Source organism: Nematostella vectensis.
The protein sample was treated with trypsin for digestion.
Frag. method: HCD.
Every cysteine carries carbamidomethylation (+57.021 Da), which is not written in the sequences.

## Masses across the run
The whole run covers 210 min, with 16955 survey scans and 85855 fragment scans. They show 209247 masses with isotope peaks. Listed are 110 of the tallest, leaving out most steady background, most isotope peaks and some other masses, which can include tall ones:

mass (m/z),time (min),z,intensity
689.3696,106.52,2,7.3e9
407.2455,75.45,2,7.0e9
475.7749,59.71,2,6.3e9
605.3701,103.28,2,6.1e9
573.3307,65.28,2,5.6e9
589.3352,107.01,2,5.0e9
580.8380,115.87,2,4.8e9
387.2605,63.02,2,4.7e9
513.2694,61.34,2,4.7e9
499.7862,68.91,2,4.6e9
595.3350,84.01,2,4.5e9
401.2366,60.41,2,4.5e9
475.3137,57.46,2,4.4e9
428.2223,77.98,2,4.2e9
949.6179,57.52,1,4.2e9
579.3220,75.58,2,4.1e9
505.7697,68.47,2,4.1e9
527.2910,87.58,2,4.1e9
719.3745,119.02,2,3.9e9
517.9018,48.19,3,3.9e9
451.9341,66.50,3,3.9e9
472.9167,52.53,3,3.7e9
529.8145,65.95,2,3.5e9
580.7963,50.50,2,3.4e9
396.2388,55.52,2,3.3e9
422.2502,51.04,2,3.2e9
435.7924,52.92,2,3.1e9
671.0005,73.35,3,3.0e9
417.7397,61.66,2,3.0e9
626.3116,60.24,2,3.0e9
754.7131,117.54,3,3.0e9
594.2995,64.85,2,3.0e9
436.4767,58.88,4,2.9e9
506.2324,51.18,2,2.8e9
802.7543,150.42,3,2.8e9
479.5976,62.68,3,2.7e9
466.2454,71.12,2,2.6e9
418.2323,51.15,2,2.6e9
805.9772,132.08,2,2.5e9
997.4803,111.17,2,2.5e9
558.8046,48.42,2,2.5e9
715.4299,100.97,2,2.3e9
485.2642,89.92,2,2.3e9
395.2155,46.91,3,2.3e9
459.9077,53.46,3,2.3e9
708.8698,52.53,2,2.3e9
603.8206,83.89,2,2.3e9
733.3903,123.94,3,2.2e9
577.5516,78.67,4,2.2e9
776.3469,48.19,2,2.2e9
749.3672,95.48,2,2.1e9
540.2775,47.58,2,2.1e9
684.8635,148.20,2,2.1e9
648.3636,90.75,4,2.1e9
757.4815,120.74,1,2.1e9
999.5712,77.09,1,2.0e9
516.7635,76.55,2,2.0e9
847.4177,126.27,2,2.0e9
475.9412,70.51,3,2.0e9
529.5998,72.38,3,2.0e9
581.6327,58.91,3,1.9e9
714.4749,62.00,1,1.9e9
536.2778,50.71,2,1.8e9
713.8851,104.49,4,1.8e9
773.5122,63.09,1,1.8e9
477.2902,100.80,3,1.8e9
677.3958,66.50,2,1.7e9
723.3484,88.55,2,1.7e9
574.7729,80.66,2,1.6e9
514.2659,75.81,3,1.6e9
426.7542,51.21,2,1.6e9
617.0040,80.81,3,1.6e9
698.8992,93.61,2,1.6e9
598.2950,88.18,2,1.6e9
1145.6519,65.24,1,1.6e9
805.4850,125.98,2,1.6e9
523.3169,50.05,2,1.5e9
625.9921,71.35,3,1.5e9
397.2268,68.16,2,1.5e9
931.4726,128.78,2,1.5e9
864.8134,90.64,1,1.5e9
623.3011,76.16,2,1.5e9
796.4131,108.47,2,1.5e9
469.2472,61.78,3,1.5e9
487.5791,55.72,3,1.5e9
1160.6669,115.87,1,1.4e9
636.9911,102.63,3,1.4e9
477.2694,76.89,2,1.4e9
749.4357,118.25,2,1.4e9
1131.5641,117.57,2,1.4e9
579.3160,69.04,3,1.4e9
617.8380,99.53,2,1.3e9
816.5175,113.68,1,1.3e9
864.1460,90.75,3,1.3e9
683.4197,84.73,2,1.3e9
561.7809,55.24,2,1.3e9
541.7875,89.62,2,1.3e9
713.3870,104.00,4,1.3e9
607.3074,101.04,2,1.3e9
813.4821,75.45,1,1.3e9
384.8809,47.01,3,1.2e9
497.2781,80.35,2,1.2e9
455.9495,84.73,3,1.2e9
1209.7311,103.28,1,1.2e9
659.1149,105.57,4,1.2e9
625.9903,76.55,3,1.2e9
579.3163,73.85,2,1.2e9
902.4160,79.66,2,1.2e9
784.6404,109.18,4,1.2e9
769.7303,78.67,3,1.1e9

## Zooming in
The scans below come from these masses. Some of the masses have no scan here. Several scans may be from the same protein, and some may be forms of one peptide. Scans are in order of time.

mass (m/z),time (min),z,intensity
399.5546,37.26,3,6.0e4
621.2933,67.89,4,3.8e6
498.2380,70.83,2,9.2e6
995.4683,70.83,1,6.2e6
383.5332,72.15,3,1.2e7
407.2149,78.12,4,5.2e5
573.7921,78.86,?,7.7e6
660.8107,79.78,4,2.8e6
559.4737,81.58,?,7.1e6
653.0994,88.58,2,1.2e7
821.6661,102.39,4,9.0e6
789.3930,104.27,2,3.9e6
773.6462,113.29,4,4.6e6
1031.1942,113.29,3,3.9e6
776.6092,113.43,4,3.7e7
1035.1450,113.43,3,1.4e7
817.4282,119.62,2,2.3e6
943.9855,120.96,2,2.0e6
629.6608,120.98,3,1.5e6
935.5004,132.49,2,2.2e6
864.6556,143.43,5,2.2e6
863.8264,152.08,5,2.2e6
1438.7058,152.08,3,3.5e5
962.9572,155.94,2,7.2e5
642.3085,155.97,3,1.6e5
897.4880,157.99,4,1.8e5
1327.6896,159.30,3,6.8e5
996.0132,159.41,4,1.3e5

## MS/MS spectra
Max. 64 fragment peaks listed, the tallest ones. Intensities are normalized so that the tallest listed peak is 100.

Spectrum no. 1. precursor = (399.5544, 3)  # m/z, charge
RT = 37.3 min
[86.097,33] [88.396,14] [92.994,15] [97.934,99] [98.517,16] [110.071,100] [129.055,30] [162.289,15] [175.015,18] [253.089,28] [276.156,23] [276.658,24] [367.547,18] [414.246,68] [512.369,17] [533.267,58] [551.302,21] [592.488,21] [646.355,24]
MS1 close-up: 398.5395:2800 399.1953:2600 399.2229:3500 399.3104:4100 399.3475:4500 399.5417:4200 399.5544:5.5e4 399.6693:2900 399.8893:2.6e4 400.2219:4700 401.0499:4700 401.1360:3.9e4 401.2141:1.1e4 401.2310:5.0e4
Annotated peaks: 86.097 (imm L/I), 110.071 (imm H), 276.156 (b5++), 414.246 (b4+), 533.267 (y4+), 551.302 (b5+), 646.355 (y5+)
Possible peptides: {"RGSLHIQETR": 0.90}

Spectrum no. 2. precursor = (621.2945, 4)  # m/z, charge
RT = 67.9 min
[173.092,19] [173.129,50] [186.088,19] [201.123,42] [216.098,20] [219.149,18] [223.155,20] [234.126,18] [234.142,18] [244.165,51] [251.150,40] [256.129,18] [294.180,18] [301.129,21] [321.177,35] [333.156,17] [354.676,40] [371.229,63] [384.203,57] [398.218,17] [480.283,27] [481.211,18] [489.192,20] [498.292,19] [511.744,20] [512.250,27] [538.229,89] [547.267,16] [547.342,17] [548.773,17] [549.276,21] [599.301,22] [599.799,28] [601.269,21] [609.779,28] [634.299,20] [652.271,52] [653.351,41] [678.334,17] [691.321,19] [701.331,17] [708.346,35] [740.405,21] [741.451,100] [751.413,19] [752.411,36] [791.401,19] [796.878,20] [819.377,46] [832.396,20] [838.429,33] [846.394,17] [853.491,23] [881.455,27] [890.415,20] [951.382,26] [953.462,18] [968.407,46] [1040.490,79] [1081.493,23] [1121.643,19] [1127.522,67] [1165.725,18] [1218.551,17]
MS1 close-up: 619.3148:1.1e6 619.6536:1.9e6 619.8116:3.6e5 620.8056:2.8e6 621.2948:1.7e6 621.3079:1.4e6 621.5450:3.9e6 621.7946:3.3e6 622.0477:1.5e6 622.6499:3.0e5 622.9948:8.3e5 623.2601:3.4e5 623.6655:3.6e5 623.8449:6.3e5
Annotated peaks: 219.149 (a2+), 234.142 (y2+), 321.177 (y3+), 333.156 (ANF internal), 384.203 (b3+), 398.218 (FIH internal), 481.211 (y4+), 538.229 (y5+), 547.267 (b4+), 601.269 (y11-NH3++), 609.779 (y11++), 634.299 (b5+), 652.271 (y6+), 691.321 (b6+), 701.331 (b12++), 796.878 (y14++), 819.377 (b7+), 832.396 (y15++), 890.415 (b8+), 951.382 (y9-NH3+), 968.407 (y9+), 1081.493 (y10+), 1218.551 (y11+)
Possible peptides: {"FVHYSGQANFIHITNTNGCSSK": 0.99}

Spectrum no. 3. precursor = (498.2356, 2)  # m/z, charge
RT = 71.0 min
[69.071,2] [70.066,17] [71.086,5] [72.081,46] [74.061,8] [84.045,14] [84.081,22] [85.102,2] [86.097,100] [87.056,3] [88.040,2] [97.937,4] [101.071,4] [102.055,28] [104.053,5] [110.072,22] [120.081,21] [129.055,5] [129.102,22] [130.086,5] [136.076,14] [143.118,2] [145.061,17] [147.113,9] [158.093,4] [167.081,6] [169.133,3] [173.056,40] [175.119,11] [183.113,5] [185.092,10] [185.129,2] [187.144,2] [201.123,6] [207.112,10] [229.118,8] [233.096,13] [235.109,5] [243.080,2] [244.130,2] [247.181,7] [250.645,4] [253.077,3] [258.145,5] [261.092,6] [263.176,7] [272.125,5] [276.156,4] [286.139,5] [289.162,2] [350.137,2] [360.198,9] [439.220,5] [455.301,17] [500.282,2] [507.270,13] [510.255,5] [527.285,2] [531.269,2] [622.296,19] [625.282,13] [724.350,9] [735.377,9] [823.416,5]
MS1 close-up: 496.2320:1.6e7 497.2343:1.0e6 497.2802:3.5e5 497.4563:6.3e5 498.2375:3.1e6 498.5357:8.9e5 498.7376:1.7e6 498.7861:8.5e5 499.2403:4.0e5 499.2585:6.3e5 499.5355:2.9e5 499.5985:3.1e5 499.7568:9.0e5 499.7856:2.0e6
Annotated peaks: 84.045 (imm E-H2O), 86.097 (imm L/I), 87.056 (imm N), 88.040 (imm D), 102.055 (a1+), 104.053 (imm M), 120.081 (imm F), 158.093 (y1-NH3+), 175.119 (y1+), 233.096 (a2+), 243.080 (b2-H2O+), 261.092 (b2+), 289.162 (y2+), 360.198 (y3+), 507.270 (y4+), 622.296 (y5+), 735.377 (y6+)
Possible peptides: {"EMIDFANR": 0.99}

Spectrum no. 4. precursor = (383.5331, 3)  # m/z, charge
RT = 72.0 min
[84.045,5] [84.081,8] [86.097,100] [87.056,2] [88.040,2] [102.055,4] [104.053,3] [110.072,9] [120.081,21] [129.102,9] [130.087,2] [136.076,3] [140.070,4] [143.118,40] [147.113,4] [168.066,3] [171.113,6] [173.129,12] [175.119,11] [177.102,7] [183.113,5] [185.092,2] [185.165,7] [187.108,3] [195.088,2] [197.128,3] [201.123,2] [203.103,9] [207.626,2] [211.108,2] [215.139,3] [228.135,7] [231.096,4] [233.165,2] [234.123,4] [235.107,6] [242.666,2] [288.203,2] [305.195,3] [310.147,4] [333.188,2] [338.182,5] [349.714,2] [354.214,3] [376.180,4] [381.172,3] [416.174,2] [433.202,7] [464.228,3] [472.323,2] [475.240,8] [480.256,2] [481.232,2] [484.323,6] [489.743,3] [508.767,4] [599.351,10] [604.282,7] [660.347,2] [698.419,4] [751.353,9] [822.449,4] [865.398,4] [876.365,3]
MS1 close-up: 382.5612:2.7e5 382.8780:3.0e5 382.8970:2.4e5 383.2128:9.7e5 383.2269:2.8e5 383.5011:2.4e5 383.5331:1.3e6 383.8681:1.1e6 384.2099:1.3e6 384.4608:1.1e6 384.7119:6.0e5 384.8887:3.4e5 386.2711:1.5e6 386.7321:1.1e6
Annotated peaks: 84.045 (imm E-H2O), 86.097 (imm L/I), 87.056 (imm N), 102.055 (imm E), 110.072 (imm H), 120.081 (imm F), 136.076 (imm Y), 143.118 (a2+), 171.113 (b2+), 175.119 (y1+), 228.135 (LN internal), 338.182 (y2+), 376.180 (y5++), 433.202 (y6++), 475.240 (y3+), 481.232 (y7-NH3++), 489.743 (y7++), 604.282 (y4+), 751.353 (y5+), 865.398 (y6+)
Possible peptides: {"GLLNFEHYR": 0.99}

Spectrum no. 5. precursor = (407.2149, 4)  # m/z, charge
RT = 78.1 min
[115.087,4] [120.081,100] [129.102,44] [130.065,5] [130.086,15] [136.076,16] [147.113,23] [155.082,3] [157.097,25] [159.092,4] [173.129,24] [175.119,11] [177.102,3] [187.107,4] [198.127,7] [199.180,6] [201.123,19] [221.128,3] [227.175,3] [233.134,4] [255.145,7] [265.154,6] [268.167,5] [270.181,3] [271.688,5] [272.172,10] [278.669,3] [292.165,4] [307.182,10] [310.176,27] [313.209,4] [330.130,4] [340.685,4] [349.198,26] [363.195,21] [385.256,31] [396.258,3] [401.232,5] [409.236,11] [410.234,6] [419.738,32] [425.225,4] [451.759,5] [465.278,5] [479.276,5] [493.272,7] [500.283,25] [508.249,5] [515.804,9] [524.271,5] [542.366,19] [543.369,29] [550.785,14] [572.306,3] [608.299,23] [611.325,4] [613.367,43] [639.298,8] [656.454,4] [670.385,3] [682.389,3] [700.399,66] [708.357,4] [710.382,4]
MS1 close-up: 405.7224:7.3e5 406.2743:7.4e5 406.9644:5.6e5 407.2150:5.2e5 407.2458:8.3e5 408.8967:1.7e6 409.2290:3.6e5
Annotated peaks: 120.081 (imm F), 129.102 (y1-H2O+), 130.086 (y1-NH3+), 136.076 (imm Y), 147.113 (y1+), 159.092 (imm W), 292.165 (y2-H2O+), 310.176 (y2+), 313.209 (b2+), 330.130 (DDV internal), 363.195 (b5++), 419.738 (b6++), 425.225 (b3-NH3+), 493.272 (b7++), 524.271 (y4+), 550.785 (b8++), 608.299 (b9++), 639.298 (y5+), 708.357 (b5-NH3+)
Possible peptides: {"RREPWLFDDVYK at M+2": 0.99}

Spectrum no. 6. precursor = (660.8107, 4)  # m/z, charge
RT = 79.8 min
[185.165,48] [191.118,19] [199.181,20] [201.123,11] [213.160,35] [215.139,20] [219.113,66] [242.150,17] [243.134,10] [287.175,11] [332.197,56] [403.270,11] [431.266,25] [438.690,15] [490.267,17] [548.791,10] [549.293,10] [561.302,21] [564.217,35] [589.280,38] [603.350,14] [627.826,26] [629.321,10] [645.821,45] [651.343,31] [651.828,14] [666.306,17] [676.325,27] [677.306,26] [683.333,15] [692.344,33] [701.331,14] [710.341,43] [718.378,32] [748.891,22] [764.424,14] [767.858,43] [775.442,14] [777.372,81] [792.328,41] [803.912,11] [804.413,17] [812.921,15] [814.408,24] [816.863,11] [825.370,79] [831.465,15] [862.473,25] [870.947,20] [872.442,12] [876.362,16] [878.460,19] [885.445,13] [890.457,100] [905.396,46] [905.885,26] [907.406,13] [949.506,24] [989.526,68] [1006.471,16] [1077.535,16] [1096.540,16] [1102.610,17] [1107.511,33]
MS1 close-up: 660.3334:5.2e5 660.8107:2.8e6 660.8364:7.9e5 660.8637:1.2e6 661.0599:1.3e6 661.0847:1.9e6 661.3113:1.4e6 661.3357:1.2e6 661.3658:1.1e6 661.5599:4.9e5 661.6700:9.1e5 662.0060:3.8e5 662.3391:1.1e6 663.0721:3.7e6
Annotated peaks: 490.267 (b4+), 589.280 (y10++), 603.350 (b5+), 645.821 (y11++), 666.306 (y5+), 701.331 (y12-H2O++), 710.341 (y12++), 718.378 (b6+), 767.858 (y13++), 816.863 (y14-NH3++), 825.370 (y14++), 831.465 (b7+), 905.396 (y15++), 907.406 (y8+), 1107.511 (b19-H2O++)
Possible peptides: {"FDKVIDLCDDEINRGPSPCYAR": 0.99}

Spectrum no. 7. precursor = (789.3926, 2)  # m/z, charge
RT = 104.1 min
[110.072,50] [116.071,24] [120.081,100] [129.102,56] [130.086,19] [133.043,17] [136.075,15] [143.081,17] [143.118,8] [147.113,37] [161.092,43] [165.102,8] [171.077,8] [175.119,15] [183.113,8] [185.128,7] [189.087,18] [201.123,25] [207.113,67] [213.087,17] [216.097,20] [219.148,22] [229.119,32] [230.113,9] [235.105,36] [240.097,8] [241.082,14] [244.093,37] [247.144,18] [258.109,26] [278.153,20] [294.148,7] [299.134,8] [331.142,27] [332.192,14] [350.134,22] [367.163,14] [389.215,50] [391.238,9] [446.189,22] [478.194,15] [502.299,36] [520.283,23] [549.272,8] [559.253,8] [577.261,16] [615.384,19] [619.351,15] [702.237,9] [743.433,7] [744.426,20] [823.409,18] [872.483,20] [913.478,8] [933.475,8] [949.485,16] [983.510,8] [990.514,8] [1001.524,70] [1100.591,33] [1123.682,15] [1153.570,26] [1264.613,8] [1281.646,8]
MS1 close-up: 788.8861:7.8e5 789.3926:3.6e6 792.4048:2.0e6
Annotated peaks: 120.081 (imm F), 129.102 (y1-H2O+), 130.086 (y1-NH3+), 147.113 (y1+), 201.123 (VE-CO internal), 207.113 (a2+), 216.097 (DQ-CO internal), 229.119 (VE internal), 230.113 (EQ-CO internal), 235.105 (b2+), 240.097 (EQ-H2O internal), 244.093 (DQ internal), 258.109 (EQ internal), 332.192 (y3+), 350.134 (b3+), 389.215 (y4+), 478.194 (b4+), 502.299 (y5+), 559.253 (b5-H2O+), 577.261 (b5+), 615.384 (y6+), 744.426 (y7+), 872.483 (y8+), 983.510 (y9-H2O+), 1001.524 (y9+), 1100.591 (y10+)
Possible peptides: {"SFDQVEQEILGGQK": 0.99}

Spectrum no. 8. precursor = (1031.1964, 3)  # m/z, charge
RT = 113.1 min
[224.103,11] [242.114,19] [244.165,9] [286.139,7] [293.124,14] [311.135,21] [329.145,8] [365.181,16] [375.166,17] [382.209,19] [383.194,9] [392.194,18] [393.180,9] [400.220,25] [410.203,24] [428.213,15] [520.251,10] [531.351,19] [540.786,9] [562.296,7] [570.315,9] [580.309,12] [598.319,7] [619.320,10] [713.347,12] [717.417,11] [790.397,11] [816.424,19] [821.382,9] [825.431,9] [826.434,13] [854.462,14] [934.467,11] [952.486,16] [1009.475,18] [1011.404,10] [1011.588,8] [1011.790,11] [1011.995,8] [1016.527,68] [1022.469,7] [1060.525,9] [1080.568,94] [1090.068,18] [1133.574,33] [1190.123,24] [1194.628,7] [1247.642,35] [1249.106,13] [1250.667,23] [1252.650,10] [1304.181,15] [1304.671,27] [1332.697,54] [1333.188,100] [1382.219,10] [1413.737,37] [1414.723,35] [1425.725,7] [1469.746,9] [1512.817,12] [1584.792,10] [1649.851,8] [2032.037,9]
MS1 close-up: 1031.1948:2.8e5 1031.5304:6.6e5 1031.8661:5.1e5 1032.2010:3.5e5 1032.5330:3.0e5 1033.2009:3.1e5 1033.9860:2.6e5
Annotated peaks: 224.103 (b3-H2O+), 242.114 (b3+), 286.139 (GLD internal), 311.135 (b4-H2O+), 329.145 (b4+), 383.194 (PGVE internal), 400.220 (a5+), 410.203 (b5-H2O+), 428.213 (b5+), 520.251 (PGVEH internal), 531.351 (y5+), 540.786 (y10++), 580.309 (b7-H2O+), 598.319 (b7+), 619.320 (PGVEHV internal), 713.347 (b8+), 717.417 (y7+), 790.397 (b16++), 816.424 (y15-H2O++), 825.431 (y15++), 826.434 (b9+), 854.462 (y8+), 1016.527 (y19++), 1060.525 (b11+), 1080.568 (y10+), 1090.068 (y20++), 1133.574 (y21++), 1190.123 (y22++), 1247.642 (y23++), 1250.667 (y12+), 1304.181 (y24++), 1304.671 (y24++ 13C), 1332.697 (y25++), 1333.188 (y25++ 13C), 1382.219 (y26++), 1413.737 (y13+), 1425.725 (y27++), 1512.817 (y14+), 1649.851 (y15+), 2032.037 (y19+)
Possible peptides: {"GPSSVGLDISFPGVEHVYGIPEHADSLALK": 0.99}

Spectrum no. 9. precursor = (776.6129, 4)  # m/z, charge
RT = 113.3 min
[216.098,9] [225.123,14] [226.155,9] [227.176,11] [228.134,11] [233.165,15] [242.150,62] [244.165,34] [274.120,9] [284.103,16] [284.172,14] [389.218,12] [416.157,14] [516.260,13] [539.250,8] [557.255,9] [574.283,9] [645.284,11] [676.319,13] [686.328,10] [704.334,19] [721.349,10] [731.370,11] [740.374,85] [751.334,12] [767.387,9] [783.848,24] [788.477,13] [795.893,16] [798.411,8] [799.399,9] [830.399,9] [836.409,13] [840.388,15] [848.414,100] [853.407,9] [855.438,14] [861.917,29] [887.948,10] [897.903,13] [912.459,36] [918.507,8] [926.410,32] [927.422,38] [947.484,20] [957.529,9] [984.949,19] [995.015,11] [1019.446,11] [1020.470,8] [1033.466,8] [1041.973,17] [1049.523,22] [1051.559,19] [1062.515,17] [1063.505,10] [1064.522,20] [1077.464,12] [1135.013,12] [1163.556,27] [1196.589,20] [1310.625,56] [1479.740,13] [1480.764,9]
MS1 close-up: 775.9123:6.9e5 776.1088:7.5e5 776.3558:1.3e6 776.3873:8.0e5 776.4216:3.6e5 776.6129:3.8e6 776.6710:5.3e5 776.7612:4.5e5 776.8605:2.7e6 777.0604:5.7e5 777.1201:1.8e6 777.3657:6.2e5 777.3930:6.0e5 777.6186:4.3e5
Annotated peaks: 284.172 (y2+), 416.157 (WND internal), 516.260 (y4+), 557.255 (b6-NH3+), 574.283 (b6+), 721.349 (b7+), 731.370 (y13-H2O++), 740.374 (y13++), 795.893 (y14-H2O++), 853.407 (y15-NH3++), 855.438 (y7+), 861.917 (y15++), 912.459 (y8+), 984.949 (y17++), 1033.466 (y18-NH3++), 1041.973 (y18++), 1049.523 (y9+), 1135.013 (y19++), 1196.589 (y10+), 1479.740 (y13+)
Possible peptides: {"GSTTNLFIWNDMNEPSVFHGPEITMHK at M+1": 0.95}

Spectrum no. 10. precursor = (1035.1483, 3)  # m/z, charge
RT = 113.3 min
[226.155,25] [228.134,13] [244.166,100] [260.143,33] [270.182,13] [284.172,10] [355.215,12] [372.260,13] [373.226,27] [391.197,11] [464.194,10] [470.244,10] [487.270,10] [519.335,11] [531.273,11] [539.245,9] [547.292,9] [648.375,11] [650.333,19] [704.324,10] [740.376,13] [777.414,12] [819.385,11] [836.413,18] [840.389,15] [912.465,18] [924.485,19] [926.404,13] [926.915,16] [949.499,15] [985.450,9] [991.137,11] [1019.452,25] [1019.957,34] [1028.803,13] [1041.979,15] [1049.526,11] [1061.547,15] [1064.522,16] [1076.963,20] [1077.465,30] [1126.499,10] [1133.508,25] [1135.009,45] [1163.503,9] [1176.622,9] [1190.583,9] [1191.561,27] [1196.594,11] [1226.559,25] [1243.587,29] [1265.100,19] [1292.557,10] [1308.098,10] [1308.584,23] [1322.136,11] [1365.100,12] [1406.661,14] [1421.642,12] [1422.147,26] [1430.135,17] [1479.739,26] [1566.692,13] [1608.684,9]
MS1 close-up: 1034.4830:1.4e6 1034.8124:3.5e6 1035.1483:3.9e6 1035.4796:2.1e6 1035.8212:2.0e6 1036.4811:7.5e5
Annotated peaks: 284.172 (y2+), 704.324 (b7-H2O+), 740.376 (y13++), 912.465 (y8+), 1041.979 (y18++), 1049.526 (y9+), 1126.499 (y19-NH3++), 1135.009 (y19++), 1191.561 (y20++), 1196.594 (y10+), 1265.100 (y21++), 1479.739 (y13+)
Possible peptides: {"GSTTN[Deamidated]LFIWNDMNEPSVFHGPEITMHK": 0.75, "GSTTNLFIWNDMNEPSVFHGPEITMHK at M+1": 0.15}

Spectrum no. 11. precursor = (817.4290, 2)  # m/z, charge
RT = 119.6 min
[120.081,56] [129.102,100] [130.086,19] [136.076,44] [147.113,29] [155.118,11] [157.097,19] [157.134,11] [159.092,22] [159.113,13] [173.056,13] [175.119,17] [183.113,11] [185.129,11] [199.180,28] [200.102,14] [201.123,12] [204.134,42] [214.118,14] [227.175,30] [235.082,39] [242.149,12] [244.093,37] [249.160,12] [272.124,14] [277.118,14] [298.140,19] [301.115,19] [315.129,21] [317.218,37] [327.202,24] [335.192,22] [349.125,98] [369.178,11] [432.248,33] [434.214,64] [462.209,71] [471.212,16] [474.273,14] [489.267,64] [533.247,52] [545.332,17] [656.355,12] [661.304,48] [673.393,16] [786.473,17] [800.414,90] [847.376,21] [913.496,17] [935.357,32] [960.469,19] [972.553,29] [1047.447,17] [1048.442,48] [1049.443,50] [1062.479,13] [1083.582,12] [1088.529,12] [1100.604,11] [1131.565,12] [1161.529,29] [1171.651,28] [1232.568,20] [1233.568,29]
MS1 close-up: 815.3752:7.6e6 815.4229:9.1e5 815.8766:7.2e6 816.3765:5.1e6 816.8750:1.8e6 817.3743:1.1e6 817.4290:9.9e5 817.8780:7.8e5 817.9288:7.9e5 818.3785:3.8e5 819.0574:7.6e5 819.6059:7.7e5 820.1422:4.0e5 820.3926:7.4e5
Annotated peaks: 120.081 (imm F), 129.102 (y1-H2O+), 130.086 (y1-NH3+), 147.113 (y1+), 199.180 (a2+), 204.134 (y2+), 227.175 (b2+), 489.267 (y5+), 800.414 (y8+), 913.496 (y9+), 1131.565 (y11+)
Possible peptides: {"LLFESMLPVDPSTGK": 0.99}

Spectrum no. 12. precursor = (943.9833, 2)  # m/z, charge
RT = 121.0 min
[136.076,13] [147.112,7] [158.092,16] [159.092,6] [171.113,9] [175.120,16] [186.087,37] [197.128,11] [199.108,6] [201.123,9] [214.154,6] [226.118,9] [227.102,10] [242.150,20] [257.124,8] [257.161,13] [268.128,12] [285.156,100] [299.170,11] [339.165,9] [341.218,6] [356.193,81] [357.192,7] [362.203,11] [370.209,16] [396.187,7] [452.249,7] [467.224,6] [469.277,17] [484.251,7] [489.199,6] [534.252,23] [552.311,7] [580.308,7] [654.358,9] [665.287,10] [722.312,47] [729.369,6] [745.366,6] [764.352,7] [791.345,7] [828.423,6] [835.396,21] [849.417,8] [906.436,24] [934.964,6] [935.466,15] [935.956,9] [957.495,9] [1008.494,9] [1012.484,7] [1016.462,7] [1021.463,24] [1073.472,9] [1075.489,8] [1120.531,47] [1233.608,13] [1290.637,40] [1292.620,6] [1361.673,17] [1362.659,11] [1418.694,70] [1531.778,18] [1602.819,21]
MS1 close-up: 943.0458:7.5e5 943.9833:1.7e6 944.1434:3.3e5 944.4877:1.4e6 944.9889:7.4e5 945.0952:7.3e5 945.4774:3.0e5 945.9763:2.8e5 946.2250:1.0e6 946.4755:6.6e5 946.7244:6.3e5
Annotated peaks: 147.112 (y1+), 158.092 (a2+), 171.113 (AV internal), 186.087 (b2+), 242.150 (AVA internal), 257.161 (a3+), 268.128 (b3-NH3+), 285.156 (b3+), 299.170 (IGAG internal), 339.165 (b4-NH3+), 341.218 (VAIG internal), 356.193 (b4+), 362.203 (y3+), 452.249 (b5-NH3+), 469.277 (b5+), 534.252 (y5+), 580.308 (b7-NH3+), 654.358 (b8+), 665.287 (y6+), 722.312 (y7+), 835.396 (y8+), 906.436 (y9+), 935.466 (parent-NH3++), 1021.463 (y10+), 1120.531 (y11+), 1233.608 (y12+), 1290.637 (y13+), 1361.673 (y14+), 1418.694 (y15+), 1531.778 (y16+), 1602.819 (y17+)
Possible peptides: {"NAVAIGAGIVDALGMGDNTK": 0.99}

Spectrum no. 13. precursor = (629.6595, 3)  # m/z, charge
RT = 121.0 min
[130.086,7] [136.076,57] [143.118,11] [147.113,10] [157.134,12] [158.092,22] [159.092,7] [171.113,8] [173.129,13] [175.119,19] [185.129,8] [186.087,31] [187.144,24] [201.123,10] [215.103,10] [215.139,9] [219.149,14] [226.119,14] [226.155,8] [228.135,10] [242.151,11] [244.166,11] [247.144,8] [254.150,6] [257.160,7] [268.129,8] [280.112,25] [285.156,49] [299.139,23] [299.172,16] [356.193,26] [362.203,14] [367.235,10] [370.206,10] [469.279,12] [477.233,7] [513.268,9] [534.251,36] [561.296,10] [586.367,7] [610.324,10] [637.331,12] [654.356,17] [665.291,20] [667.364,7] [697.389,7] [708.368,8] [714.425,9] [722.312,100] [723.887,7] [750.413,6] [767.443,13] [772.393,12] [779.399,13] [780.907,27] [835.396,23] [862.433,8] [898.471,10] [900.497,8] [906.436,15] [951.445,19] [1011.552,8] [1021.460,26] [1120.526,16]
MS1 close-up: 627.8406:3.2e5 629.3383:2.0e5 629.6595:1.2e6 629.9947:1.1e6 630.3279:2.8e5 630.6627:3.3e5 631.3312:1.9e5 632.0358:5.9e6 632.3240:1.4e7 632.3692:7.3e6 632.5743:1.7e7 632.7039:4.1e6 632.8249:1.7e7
Same neutral mass as scan 12, in a different charge state and at about the same time. Recurring here: that scan's y3+, y5+, y6+, y7+, y8+, y9+, y10+ and y11+.
Annotated peaks: 130.086 (y1-NH3+), 143.118 (AV-CO internal), 147.113 (y1+), 157.134 (AI-CO internal), 158.092 (a2+), 171.113 (AV internal), 185.129 (AI internal), 186.087 (b2+), 215.103 (VD internal), 242.151 (AVA internal), 257.160 (a3+), 268.129 (b3-NH3+), 285.156 (b3+), 299.172 (IGAG internal), 356.193 (b4+), 362.203 (y3+), 469.279 (b5+), 477.233 (y4+), 534.251 (y5+), 637.331 (b8-NH3+), 654.356 (b8+), 665.291 (y6+), 722.312 (y7+), 750.413 (b9-NH3+), 767.443 (b9+), 835.396 (y8+), 906.436 (y9+), 1021.460 (y10+), 1120.526 (y11+)
Possible peptides: {"NAVAIGAGIVDALGMGDNTK": 0.99}

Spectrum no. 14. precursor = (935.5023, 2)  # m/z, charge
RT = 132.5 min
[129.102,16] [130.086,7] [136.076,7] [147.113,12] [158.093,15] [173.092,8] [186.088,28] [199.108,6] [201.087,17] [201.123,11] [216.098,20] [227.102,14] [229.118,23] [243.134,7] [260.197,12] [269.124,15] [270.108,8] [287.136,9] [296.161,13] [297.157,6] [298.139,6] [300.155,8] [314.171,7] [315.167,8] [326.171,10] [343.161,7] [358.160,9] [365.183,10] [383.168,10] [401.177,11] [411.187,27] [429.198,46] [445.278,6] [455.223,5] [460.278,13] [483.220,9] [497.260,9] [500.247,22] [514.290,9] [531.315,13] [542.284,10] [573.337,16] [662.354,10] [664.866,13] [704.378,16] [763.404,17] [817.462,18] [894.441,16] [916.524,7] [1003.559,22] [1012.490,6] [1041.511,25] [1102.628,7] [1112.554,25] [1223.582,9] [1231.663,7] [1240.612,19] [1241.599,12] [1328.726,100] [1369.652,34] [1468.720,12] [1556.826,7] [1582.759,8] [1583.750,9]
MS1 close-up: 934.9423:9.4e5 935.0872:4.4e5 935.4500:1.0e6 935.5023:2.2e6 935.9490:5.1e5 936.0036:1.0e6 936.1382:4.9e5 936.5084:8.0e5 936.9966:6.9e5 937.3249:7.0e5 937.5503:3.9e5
Annotated peaks: 129.102 (y1-H2O+), 130.086 (y1-NH3+), 147.113 (y1+), 158.093 (AN-CO internal), 173.092 (a2+), 186.088 (AN internal), 199.108 (PE-CO internal), 201.087 (b2+), 201.123 (y2-NH3+), 227.102 (PE internal), 229.118 (LD internal), 296.161 (b3-H2O+), 300.155 (ALD internal), 314.171 (b3+), 326.171 (DLP internal), 411.187 (b4-H2O+), 429.198 (b4+), 445.278 (y4+), 514.290 (a5+), 542.284 (b5+), 573.337 (y6+), 664.866 (y13++), 704.378 (y7+), 817.462 (y8+), 916.524 (y9+), 1003.559 (y10+), 1102.628 (y11+), 1231.663 (y12+), 1328.726 (y13+), 1556.826 (y15+)
Possible peptides: {"EALDLPEVSVLMGANLAK": 0.99}

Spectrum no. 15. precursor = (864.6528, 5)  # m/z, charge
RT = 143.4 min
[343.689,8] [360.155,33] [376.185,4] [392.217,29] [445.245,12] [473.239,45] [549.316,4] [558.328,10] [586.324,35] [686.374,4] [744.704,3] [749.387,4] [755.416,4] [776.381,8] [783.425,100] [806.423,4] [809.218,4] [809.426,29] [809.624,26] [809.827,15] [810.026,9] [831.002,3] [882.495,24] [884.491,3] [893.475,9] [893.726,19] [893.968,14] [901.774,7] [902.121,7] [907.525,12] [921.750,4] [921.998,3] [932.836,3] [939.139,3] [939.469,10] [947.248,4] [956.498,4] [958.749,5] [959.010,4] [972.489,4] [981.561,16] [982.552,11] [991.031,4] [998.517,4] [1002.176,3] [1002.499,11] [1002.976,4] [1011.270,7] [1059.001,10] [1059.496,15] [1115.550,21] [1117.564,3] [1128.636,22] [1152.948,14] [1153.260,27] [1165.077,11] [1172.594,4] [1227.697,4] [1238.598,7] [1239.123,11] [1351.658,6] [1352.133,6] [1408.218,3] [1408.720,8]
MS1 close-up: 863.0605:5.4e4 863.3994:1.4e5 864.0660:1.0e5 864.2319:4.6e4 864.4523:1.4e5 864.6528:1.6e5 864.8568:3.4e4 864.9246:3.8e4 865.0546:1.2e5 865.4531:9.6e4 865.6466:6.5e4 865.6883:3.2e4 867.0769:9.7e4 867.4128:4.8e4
Annotated peaks: 343.689 (y5++), 360.155 (PDF internal), 376.185 (DFL internal), 392.217 (y6++), 473.239 (LPDF internal), 549.316 (y4+), 586.324 (PDFLI internal), 686.374 (y5+), 749.387 (b6+), 783.425 (y6+), 882.495 (y7+), 981.561 (y8+), 982.552 (y17-H2O++), 1128.636 (y9+), 1227.697 (y10+)
Possible peptides: {"YLPDFLIPENIHANPDVVECVKDADILVFVVPHQFVR at M+1": 0.75, "YLPDFLIPEN[Deamidated]IHANPDVVECVKDADILVFVVPHQFVR": 0.05, "YLPDFLIPENIHAN[Deamidated]PDVVECVKDADILVFVVPHQFVR": 0.05}

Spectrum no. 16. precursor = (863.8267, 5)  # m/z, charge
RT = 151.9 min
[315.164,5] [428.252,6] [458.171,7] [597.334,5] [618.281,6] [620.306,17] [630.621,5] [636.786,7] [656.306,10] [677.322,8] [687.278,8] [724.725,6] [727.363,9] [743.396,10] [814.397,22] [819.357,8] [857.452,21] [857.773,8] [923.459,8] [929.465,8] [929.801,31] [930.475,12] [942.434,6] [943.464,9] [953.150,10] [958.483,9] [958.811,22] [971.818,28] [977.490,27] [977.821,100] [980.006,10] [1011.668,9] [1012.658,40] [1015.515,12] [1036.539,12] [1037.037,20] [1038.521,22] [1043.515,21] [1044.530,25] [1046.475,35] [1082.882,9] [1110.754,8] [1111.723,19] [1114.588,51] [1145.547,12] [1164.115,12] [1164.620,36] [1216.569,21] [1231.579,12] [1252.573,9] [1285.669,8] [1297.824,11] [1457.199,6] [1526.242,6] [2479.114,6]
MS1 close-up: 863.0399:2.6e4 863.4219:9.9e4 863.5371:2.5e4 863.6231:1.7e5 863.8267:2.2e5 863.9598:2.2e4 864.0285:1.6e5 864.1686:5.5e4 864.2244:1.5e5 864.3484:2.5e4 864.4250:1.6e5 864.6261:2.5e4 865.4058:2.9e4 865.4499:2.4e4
Annotated peaks: 315.164 (LGSG internal), 458.171 (b3+), 656.306 (y5+), 677.322 (y11++), 687.278 (b5+), 743.396 (y19+++), 923.459 (y15++), 929.465 (y24+++), 929.801 (y24+++ 13C), 958.483 (y25+++), 958.811 (y25+++ 13C), 977.490 (y26+++), 977.821 (y26+++ 13C), 980.006 (y16++), 1036.539 (y17++), 1037.037 (y17++ 13C), 1046.475 (y8+), 1114.588 (y19++), 1145.547 (y9+), 1164.115 (y20++), 1164.620 (y20++ 13C), 1216.569 (y10+), 1252.573 (b11-H2O+), 1457.199 (y26-NH3++)
Possible peptides: {"MYYQTGPQTLSLGSGCNQVGVILHELLHAVGFWHEQSR at M+2": 0.70, "MYYQTGPQTLSLGSGCN[Deamidated]QVGVILHELLHAVGFWHEQSR at M+1": 0.15, "something else": 0.15}

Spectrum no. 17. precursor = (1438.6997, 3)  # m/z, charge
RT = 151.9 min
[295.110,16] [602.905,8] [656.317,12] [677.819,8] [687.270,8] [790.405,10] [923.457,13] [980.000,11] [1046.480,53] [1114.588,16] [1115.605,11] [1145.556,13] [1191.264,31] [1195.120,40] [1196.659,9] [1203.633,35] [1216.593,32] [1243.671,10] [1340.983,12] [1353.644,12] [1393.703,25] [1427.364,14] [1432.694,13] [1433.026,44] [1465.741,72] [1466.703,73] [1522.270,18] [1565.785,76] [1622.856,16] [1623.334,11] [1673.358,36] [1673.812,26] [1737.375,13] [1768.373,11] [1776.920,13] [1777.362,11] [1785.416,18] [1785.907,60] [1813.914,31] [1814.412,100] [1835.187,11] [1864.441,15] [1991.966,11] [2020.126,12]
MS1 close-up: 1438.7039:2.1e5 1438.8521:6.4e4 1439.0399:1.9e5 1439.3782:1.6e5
Annotated peaks: 295.110 (b2+), 656.317 (y5+), 687.270 (b5+), 790.405 (y13++), 923.457 (y15++), 980.000 (y16++), 1046.480 (y8+), 1114.588 (y19++), 1145.556 (y9+), 1216.593 (y10+), 1353.644 (y11+), 1393.703 (y24++), 1432.694 (parent-NH3+++), 1433.026 (parent-NH3+++ 13C), 1465.741 (y26++), 1466.703 (y12+), 1522.270 (y27++), 1565.785 (y28++), 1776.920 (y32-NH3++), 1785.416 (y32++), 1785.907 (y32++ 13C), 1813.914 (y33++), 1814.412 (y33++ 13C), 1864.441 (y34++)
Possible peptides: {"MYYQTGPQTLSLGSGCNQVGVILHELLHAVGFWHEQSR at M+1": 0.50, "MYYQTGPQ[Deamidated]TLSLGSGCNQVGVILHELLHAVGFWHEQSR": 0.25, "MYYQ[Deamidated]TGPQTLSLGSGCNQVGVILHELLHAVGFWHEQSR": 0.10, "something else": 0.15}

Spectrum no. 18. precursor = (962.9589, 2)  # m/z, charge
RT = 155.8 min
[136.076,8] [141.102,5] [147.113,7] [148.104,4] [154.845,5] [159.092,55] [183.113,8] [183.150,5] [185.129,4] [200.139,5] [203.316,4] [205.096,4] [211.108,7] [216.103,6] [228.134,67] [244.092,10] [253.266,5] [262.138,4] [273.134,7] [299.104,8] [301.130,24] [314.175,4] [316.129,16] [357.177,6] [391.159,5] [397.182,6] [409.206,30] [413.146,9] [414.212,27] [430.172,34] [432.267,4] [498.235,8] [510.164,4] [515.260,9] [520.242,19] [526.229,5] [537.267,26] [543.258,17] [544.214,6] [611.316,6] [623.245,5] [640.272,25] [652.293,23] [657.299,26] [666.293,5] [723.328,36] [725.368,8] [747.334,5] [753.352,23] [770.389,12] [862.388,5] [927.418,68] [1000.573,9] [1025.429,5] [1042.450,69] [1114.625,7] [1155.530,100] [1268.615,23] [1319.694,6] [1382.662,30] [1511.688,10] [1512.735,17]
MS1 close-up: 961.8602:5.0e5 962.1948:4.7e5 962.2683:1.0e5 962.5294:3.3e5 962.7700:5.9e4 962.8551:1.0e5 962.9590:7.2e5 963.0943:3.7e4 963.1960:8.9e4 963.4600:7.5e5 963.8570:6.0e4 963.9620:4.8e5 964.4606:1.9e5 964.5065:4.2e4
Annotated peaks: 147.113 (y1+), 159.092 (imm W), 200.139 (a2+), 205.096 (GF internal), 211.108 (b2-NH3+), 228.134 (b2+), 244.092 (EN internal), 262.138 (y2+), 273.134 (NW-CO internal), 301.130 (NW internal), 316.129 (WE internal), 357.177 (ENI internal), 391.159 (DQF internal), 397.182 (b3-NH3+), 409.206 (y3+), 414.212 (b3+), 430.172 (NWE internal), 515.260 (a4+), 520.242 (y4-NH3+), 526.229 (b4-NH3+), 537.267 (y4+), 543.258 (b4+), 544.214 (NWEN internal), 640.272 (b5-NH3+), 652.293 (y5+), 657.299 (b5+), 723.328 (y6+), 753.352 (b6-NH3+), 770.389 (b6+), 927.418 (y8+), 1025.429 (y9-NH3+), 1042.450 (y9+), 1155.530 (y10+), 1268.615 (y11+), 1382.662 (y12+), 1511.688 (y13+)
Possible peptides: {"INWENILDGFADQFDK": 0.99}

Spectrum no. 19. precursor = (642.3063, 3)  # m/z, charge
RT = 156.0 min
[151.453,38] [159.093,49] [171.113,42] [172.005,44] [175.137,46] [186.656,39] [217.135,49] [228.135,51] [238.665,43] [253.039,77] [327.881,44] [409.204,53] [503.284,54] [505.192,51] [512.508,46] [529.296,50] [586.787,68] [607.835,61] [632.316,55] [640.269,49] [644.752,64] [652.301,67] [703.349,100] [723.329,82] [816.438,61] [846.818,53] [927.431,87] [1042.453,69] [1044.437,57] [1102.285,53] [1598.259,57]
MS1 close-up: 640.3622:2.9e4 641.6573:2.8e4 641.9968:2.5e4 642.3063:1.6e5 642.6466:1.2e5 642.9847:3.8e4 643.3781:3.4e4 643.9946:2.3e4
The same neutral mass as scan 18, in a different charge state and at about the same time. Recurring here: scan 18's b2+, y3+, y5+, y6+, y8+ and y9+.
Annotated peaks: 159.093 (imm W), 228.135 (b2+), 409.204 (y3+), 640.269 (b5-NH3+), 652.301 (y5+), 723.329 (y6+), 927.431 (y8+), 1042.453 (y9+)
Possible peptides: {"INWENILDGFADQFDK": 0.90}

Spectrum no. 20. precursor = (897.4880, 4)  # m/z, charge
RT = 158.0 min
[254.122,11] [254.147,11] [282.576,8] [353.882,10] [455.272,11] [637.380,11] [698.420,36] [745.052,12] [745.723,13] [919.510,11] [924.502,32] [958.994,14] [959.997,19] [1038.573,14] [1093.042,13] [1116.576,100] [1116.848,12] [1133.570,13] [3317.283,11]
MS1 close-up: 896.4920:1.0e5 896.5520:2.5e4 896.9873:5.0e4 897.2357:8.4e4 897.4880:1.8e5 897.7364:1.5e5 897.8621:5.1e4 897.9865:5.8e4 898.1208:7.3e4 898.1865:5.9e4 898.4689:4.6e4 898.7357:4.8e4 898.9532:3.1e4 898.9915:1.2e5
Annotated peaks: 254.147 (b3-H2O+), 455.272 (IPMI internal), 698.420 (y6+), 924.502 (y8+), 958.994 (y18++), 1038.573 (y9+), 1116.576 (y21++)
Possible peptides: {"ASIPMILSLGVTGLPFAGADVGGFFKNPEPELLAR at M+2": 0.60, "something else": 0.40}

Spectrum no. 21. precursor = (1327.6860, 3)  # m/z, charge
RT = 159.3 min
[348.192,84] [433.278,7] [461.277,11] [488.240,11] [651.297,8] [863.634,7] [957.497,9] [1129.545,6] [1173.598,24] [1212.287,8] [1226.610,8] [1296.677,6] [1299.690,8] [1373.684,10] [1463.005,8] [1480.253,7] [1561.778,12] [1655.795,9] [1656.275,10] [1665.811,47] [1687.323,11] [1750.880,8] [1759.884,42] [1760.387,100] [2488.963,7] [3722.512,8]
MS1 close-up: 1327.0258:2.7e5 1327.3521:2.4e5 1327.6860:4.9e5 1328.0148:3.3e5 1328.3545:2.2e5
Annotated peaks: 348.192 (b3+), 433.278 (a4+), 461.277 (b4+), 488.240 (y4+), 651.297 (y5+), 1480.253 (y25++), 1561.778 (y26++), 1750.880 (y29-H2O++), 1759.884 (y29++), 1760.387 (y29++ 13C)
Possible peptides: {"YALLPLWYTLFFHASQDGTPIIRPLWVEYPEDK at M+2": 0.45, "YALLPLWYTLFFHASQ[Deamidated]DGTPIIRPLWVEYPEDK at M+1": 0.15, "something else": 0.40}

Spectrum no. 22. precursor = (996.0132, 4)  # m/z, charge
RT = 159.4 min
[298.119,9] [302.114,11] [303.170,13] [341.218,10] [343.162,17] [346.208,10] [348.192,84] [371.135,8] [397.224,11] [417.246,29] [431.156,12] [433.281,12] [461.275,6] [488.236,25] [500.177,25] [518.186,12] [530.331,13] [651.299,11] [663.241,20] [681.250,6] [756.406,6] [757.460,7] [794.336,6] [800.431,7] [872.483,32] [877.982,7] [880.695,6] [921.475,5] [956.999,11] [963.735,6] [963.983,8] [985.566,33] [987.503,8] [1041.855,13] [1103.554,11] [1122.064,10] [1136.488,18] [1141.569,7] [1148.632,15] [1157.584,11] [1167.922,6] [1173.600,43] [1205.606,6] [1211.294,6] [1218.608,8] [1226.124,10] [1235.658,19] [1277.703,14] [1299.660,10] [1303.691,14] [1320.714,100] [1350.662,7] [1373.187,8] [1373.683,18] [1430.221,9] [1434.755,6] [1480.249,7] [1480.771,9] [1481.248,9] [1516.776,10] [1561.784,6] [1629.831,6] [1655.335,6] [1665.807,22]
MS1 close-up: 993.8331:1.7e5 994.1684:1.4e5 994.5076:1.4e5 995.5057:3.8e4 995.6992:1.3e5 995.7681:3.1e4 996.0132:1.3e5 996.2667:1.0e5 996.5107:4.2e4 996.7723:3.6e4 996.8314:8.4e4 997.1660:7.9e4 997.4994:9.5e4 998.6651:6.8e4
Annotated peaks: 348.192 (b3+), 397.224 (PLW internal), 433.281 (a4+), 461.275 (b4+), 488.236 (y4+), 651.299 (y5+), 877.982 (y14++), 956.999 (y16++), 1103.554 (y27+++), 1122.064 (y19++), 1157.584 (y20++), 1173.600 (y29+++), 1211.294 (y30+++), 1226.124 (y21++), 1299.660 (y22++), 1373.187 (y23++), 1373.683 (y23++ 13C), 1480.249 (y25++), 1561.784 (y26++)
Possible peptides: {"YALLPLWYTLFFHASQDGTPIIRPLWVEYPEDK at M+2": 0.90}

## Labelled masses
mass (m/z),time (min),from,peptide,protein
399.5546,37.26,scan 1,RGSLHIQETR,Mitochondrial import receptor subunit TOM70 (A7RTM1)
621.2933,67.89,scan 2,FVHYSGQANFIHITNTNGCSSK,Metalloendopeptidase (A7RSP5)
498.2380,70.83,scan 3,EMIDFANR,Glycerol-3-phosphate dehydrogenase [NAD(+)] (A7SFV6)
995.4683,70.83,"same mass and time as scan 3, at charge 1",EMIDFANR,Glycerol-3-phosphate dehydrogenase [NAD(+)] (A7SFV6)
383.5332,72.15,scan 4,GLLNFEHYR,Glucosidase II subunit alpha (A7RJ81)
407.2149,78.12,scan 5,RREPWLFDDVYK at M+2,Glucosidase II subunit alpha (A7RJ81)
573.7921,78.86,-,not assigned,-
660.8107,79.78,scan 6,FDKVIDLCDDEINRGPSPCYAR,Mitochondrial import receptor subunit TOM70 (A7RTM1)
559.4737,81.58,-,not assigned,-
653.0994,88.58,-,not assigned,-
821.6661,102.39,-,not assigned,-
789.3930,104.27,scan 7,SFDQVEQEILGGQK,Glycerol-3-phosphate dehydrogenase [NAD(+)] (A7SFV6)
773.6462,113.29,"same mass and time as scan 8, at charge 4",GPSSVGLDISFPGVEHVYGIPEHADSLALK,Glucosidase II subunit alpha (A7RJ81)
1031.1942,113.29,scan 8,GPSSVGLDISFPGVEHVYGIPEHADSLALK,Glucosidase II subunit alpha (A7RJ81)
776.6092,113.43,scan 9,GSTTNLFIWNDMNEPSVFHGPEITMHK at M+1,Glucosidase II subunit alpha (A7RJ81)
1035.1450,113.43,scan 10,GSTTN[Deamidated]LFIWNDMNEPSVFHGPEITMHK (uncertain),Glucosidase II subunit alpha (A7RJ81)
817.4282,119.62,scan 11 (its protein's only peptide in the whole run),LLFESMLPVDPSTGK,glutathione gamma-glutamylcysteinyltransferase (A7SA56) (rests on one peptide)
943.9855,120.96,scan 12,NAVAIGAGIVDALGMGDNTK,Glycerol-3-phosphate dehydrogenase [NAD(+)] (A7SFV6)
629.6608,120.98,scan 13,NAVAIGAGIVDALGMGDNTK,Glycerol-3-phosphate dehydrogenase [NAD(+)] (A7SFV6)
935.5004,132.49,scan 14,EALDLPEVSVLMGANLAK,Glycerol-3-phosphate dehydrogenase [NAD(+)] (A7SFV6)
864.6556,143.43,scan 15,YLPDFLIPENIHANPDVVECVKDADILVFVVPHQFVR at M+1 (uncertain),Glycerol-3-phosphate dehydrogenase [NAD(+)] (A7SFV6)
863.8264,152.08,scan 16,MYYQTGPQTLSLGSGCNQVGVILHELLHAVGFWHEQSR at M+2 (uncertain),Metalloendopeptidase (A7RSP5)
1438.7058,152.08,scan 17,MYYQTGPQTLSLGSGCNQVGVILHELLHAVGFWHEQSR at M+1 (modification uncertain),Metalloendopeptidase (A7RSP5)
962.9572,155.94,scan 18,INWENILDGFADQFDK,Metalloendopeptidase (A7RSP5)
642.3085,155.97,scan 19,INWENILDGFADQFDK,Metalloendopeptidase (A7RSP5)
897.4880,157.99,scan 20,ASIPMILSLGVTGLPFAGADVGGFFKNPEPELLAR at M+2 (uncertain),"Glucosidase II subunit alpha (A7RJ81), if the peptide is right"
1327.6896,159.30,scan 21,YALLPLWYTLFFHASQDGTPIIRPLWVEYPEDK at M+2 (only a guess),"Glucosidase II subunit alpha (A7RJ81), if the peptide is right"
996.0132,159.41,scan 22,YALLPLWYTLFFHASQDGTPIIRPLWVEYPEDK at M+2,Glucosidase II subunit alpha (A7RJ81)

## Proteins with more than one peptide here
- Scans 1 and 6: 2 peptides of Mitochondrial import receptor subunit TOM70 (NEMVEDRAFT_v1g234457, A7RTM1). These scans cover residues 263-284 and 329-338 of its 565 residues.
- Scans 2, 16, 17, 18 and 19: 3 peptides of Metalloendopeptidase (NEMVEDRAFT_v1g92285, A7RSP5). These scans cover residues 26-47, 51-88 and 97-112 of its 222 residues.
- Scans 3, 7, 12, 13, 14 and 15: 5 peptides of Glycerol-3-phosphate dehydrogenase [NAD(+)] (NEMVEDRAFT_v1g211642, A7SFV6). These scans cover residues 67-103, 142-159, 210-229, 239-246 and 287-300 of its 322 residues.
- Scans 4, 5, 8, 9, 10 and 22: 5 peptides of Glucosidase II subunit alpha (NEMVEDRAFT_v1g238696, A7RJ81). These scans cover residues 167-175, 239-268, 473-499, 624-635 and 646-678 of its 917 residues. Scans 20 and 21 may belong here too.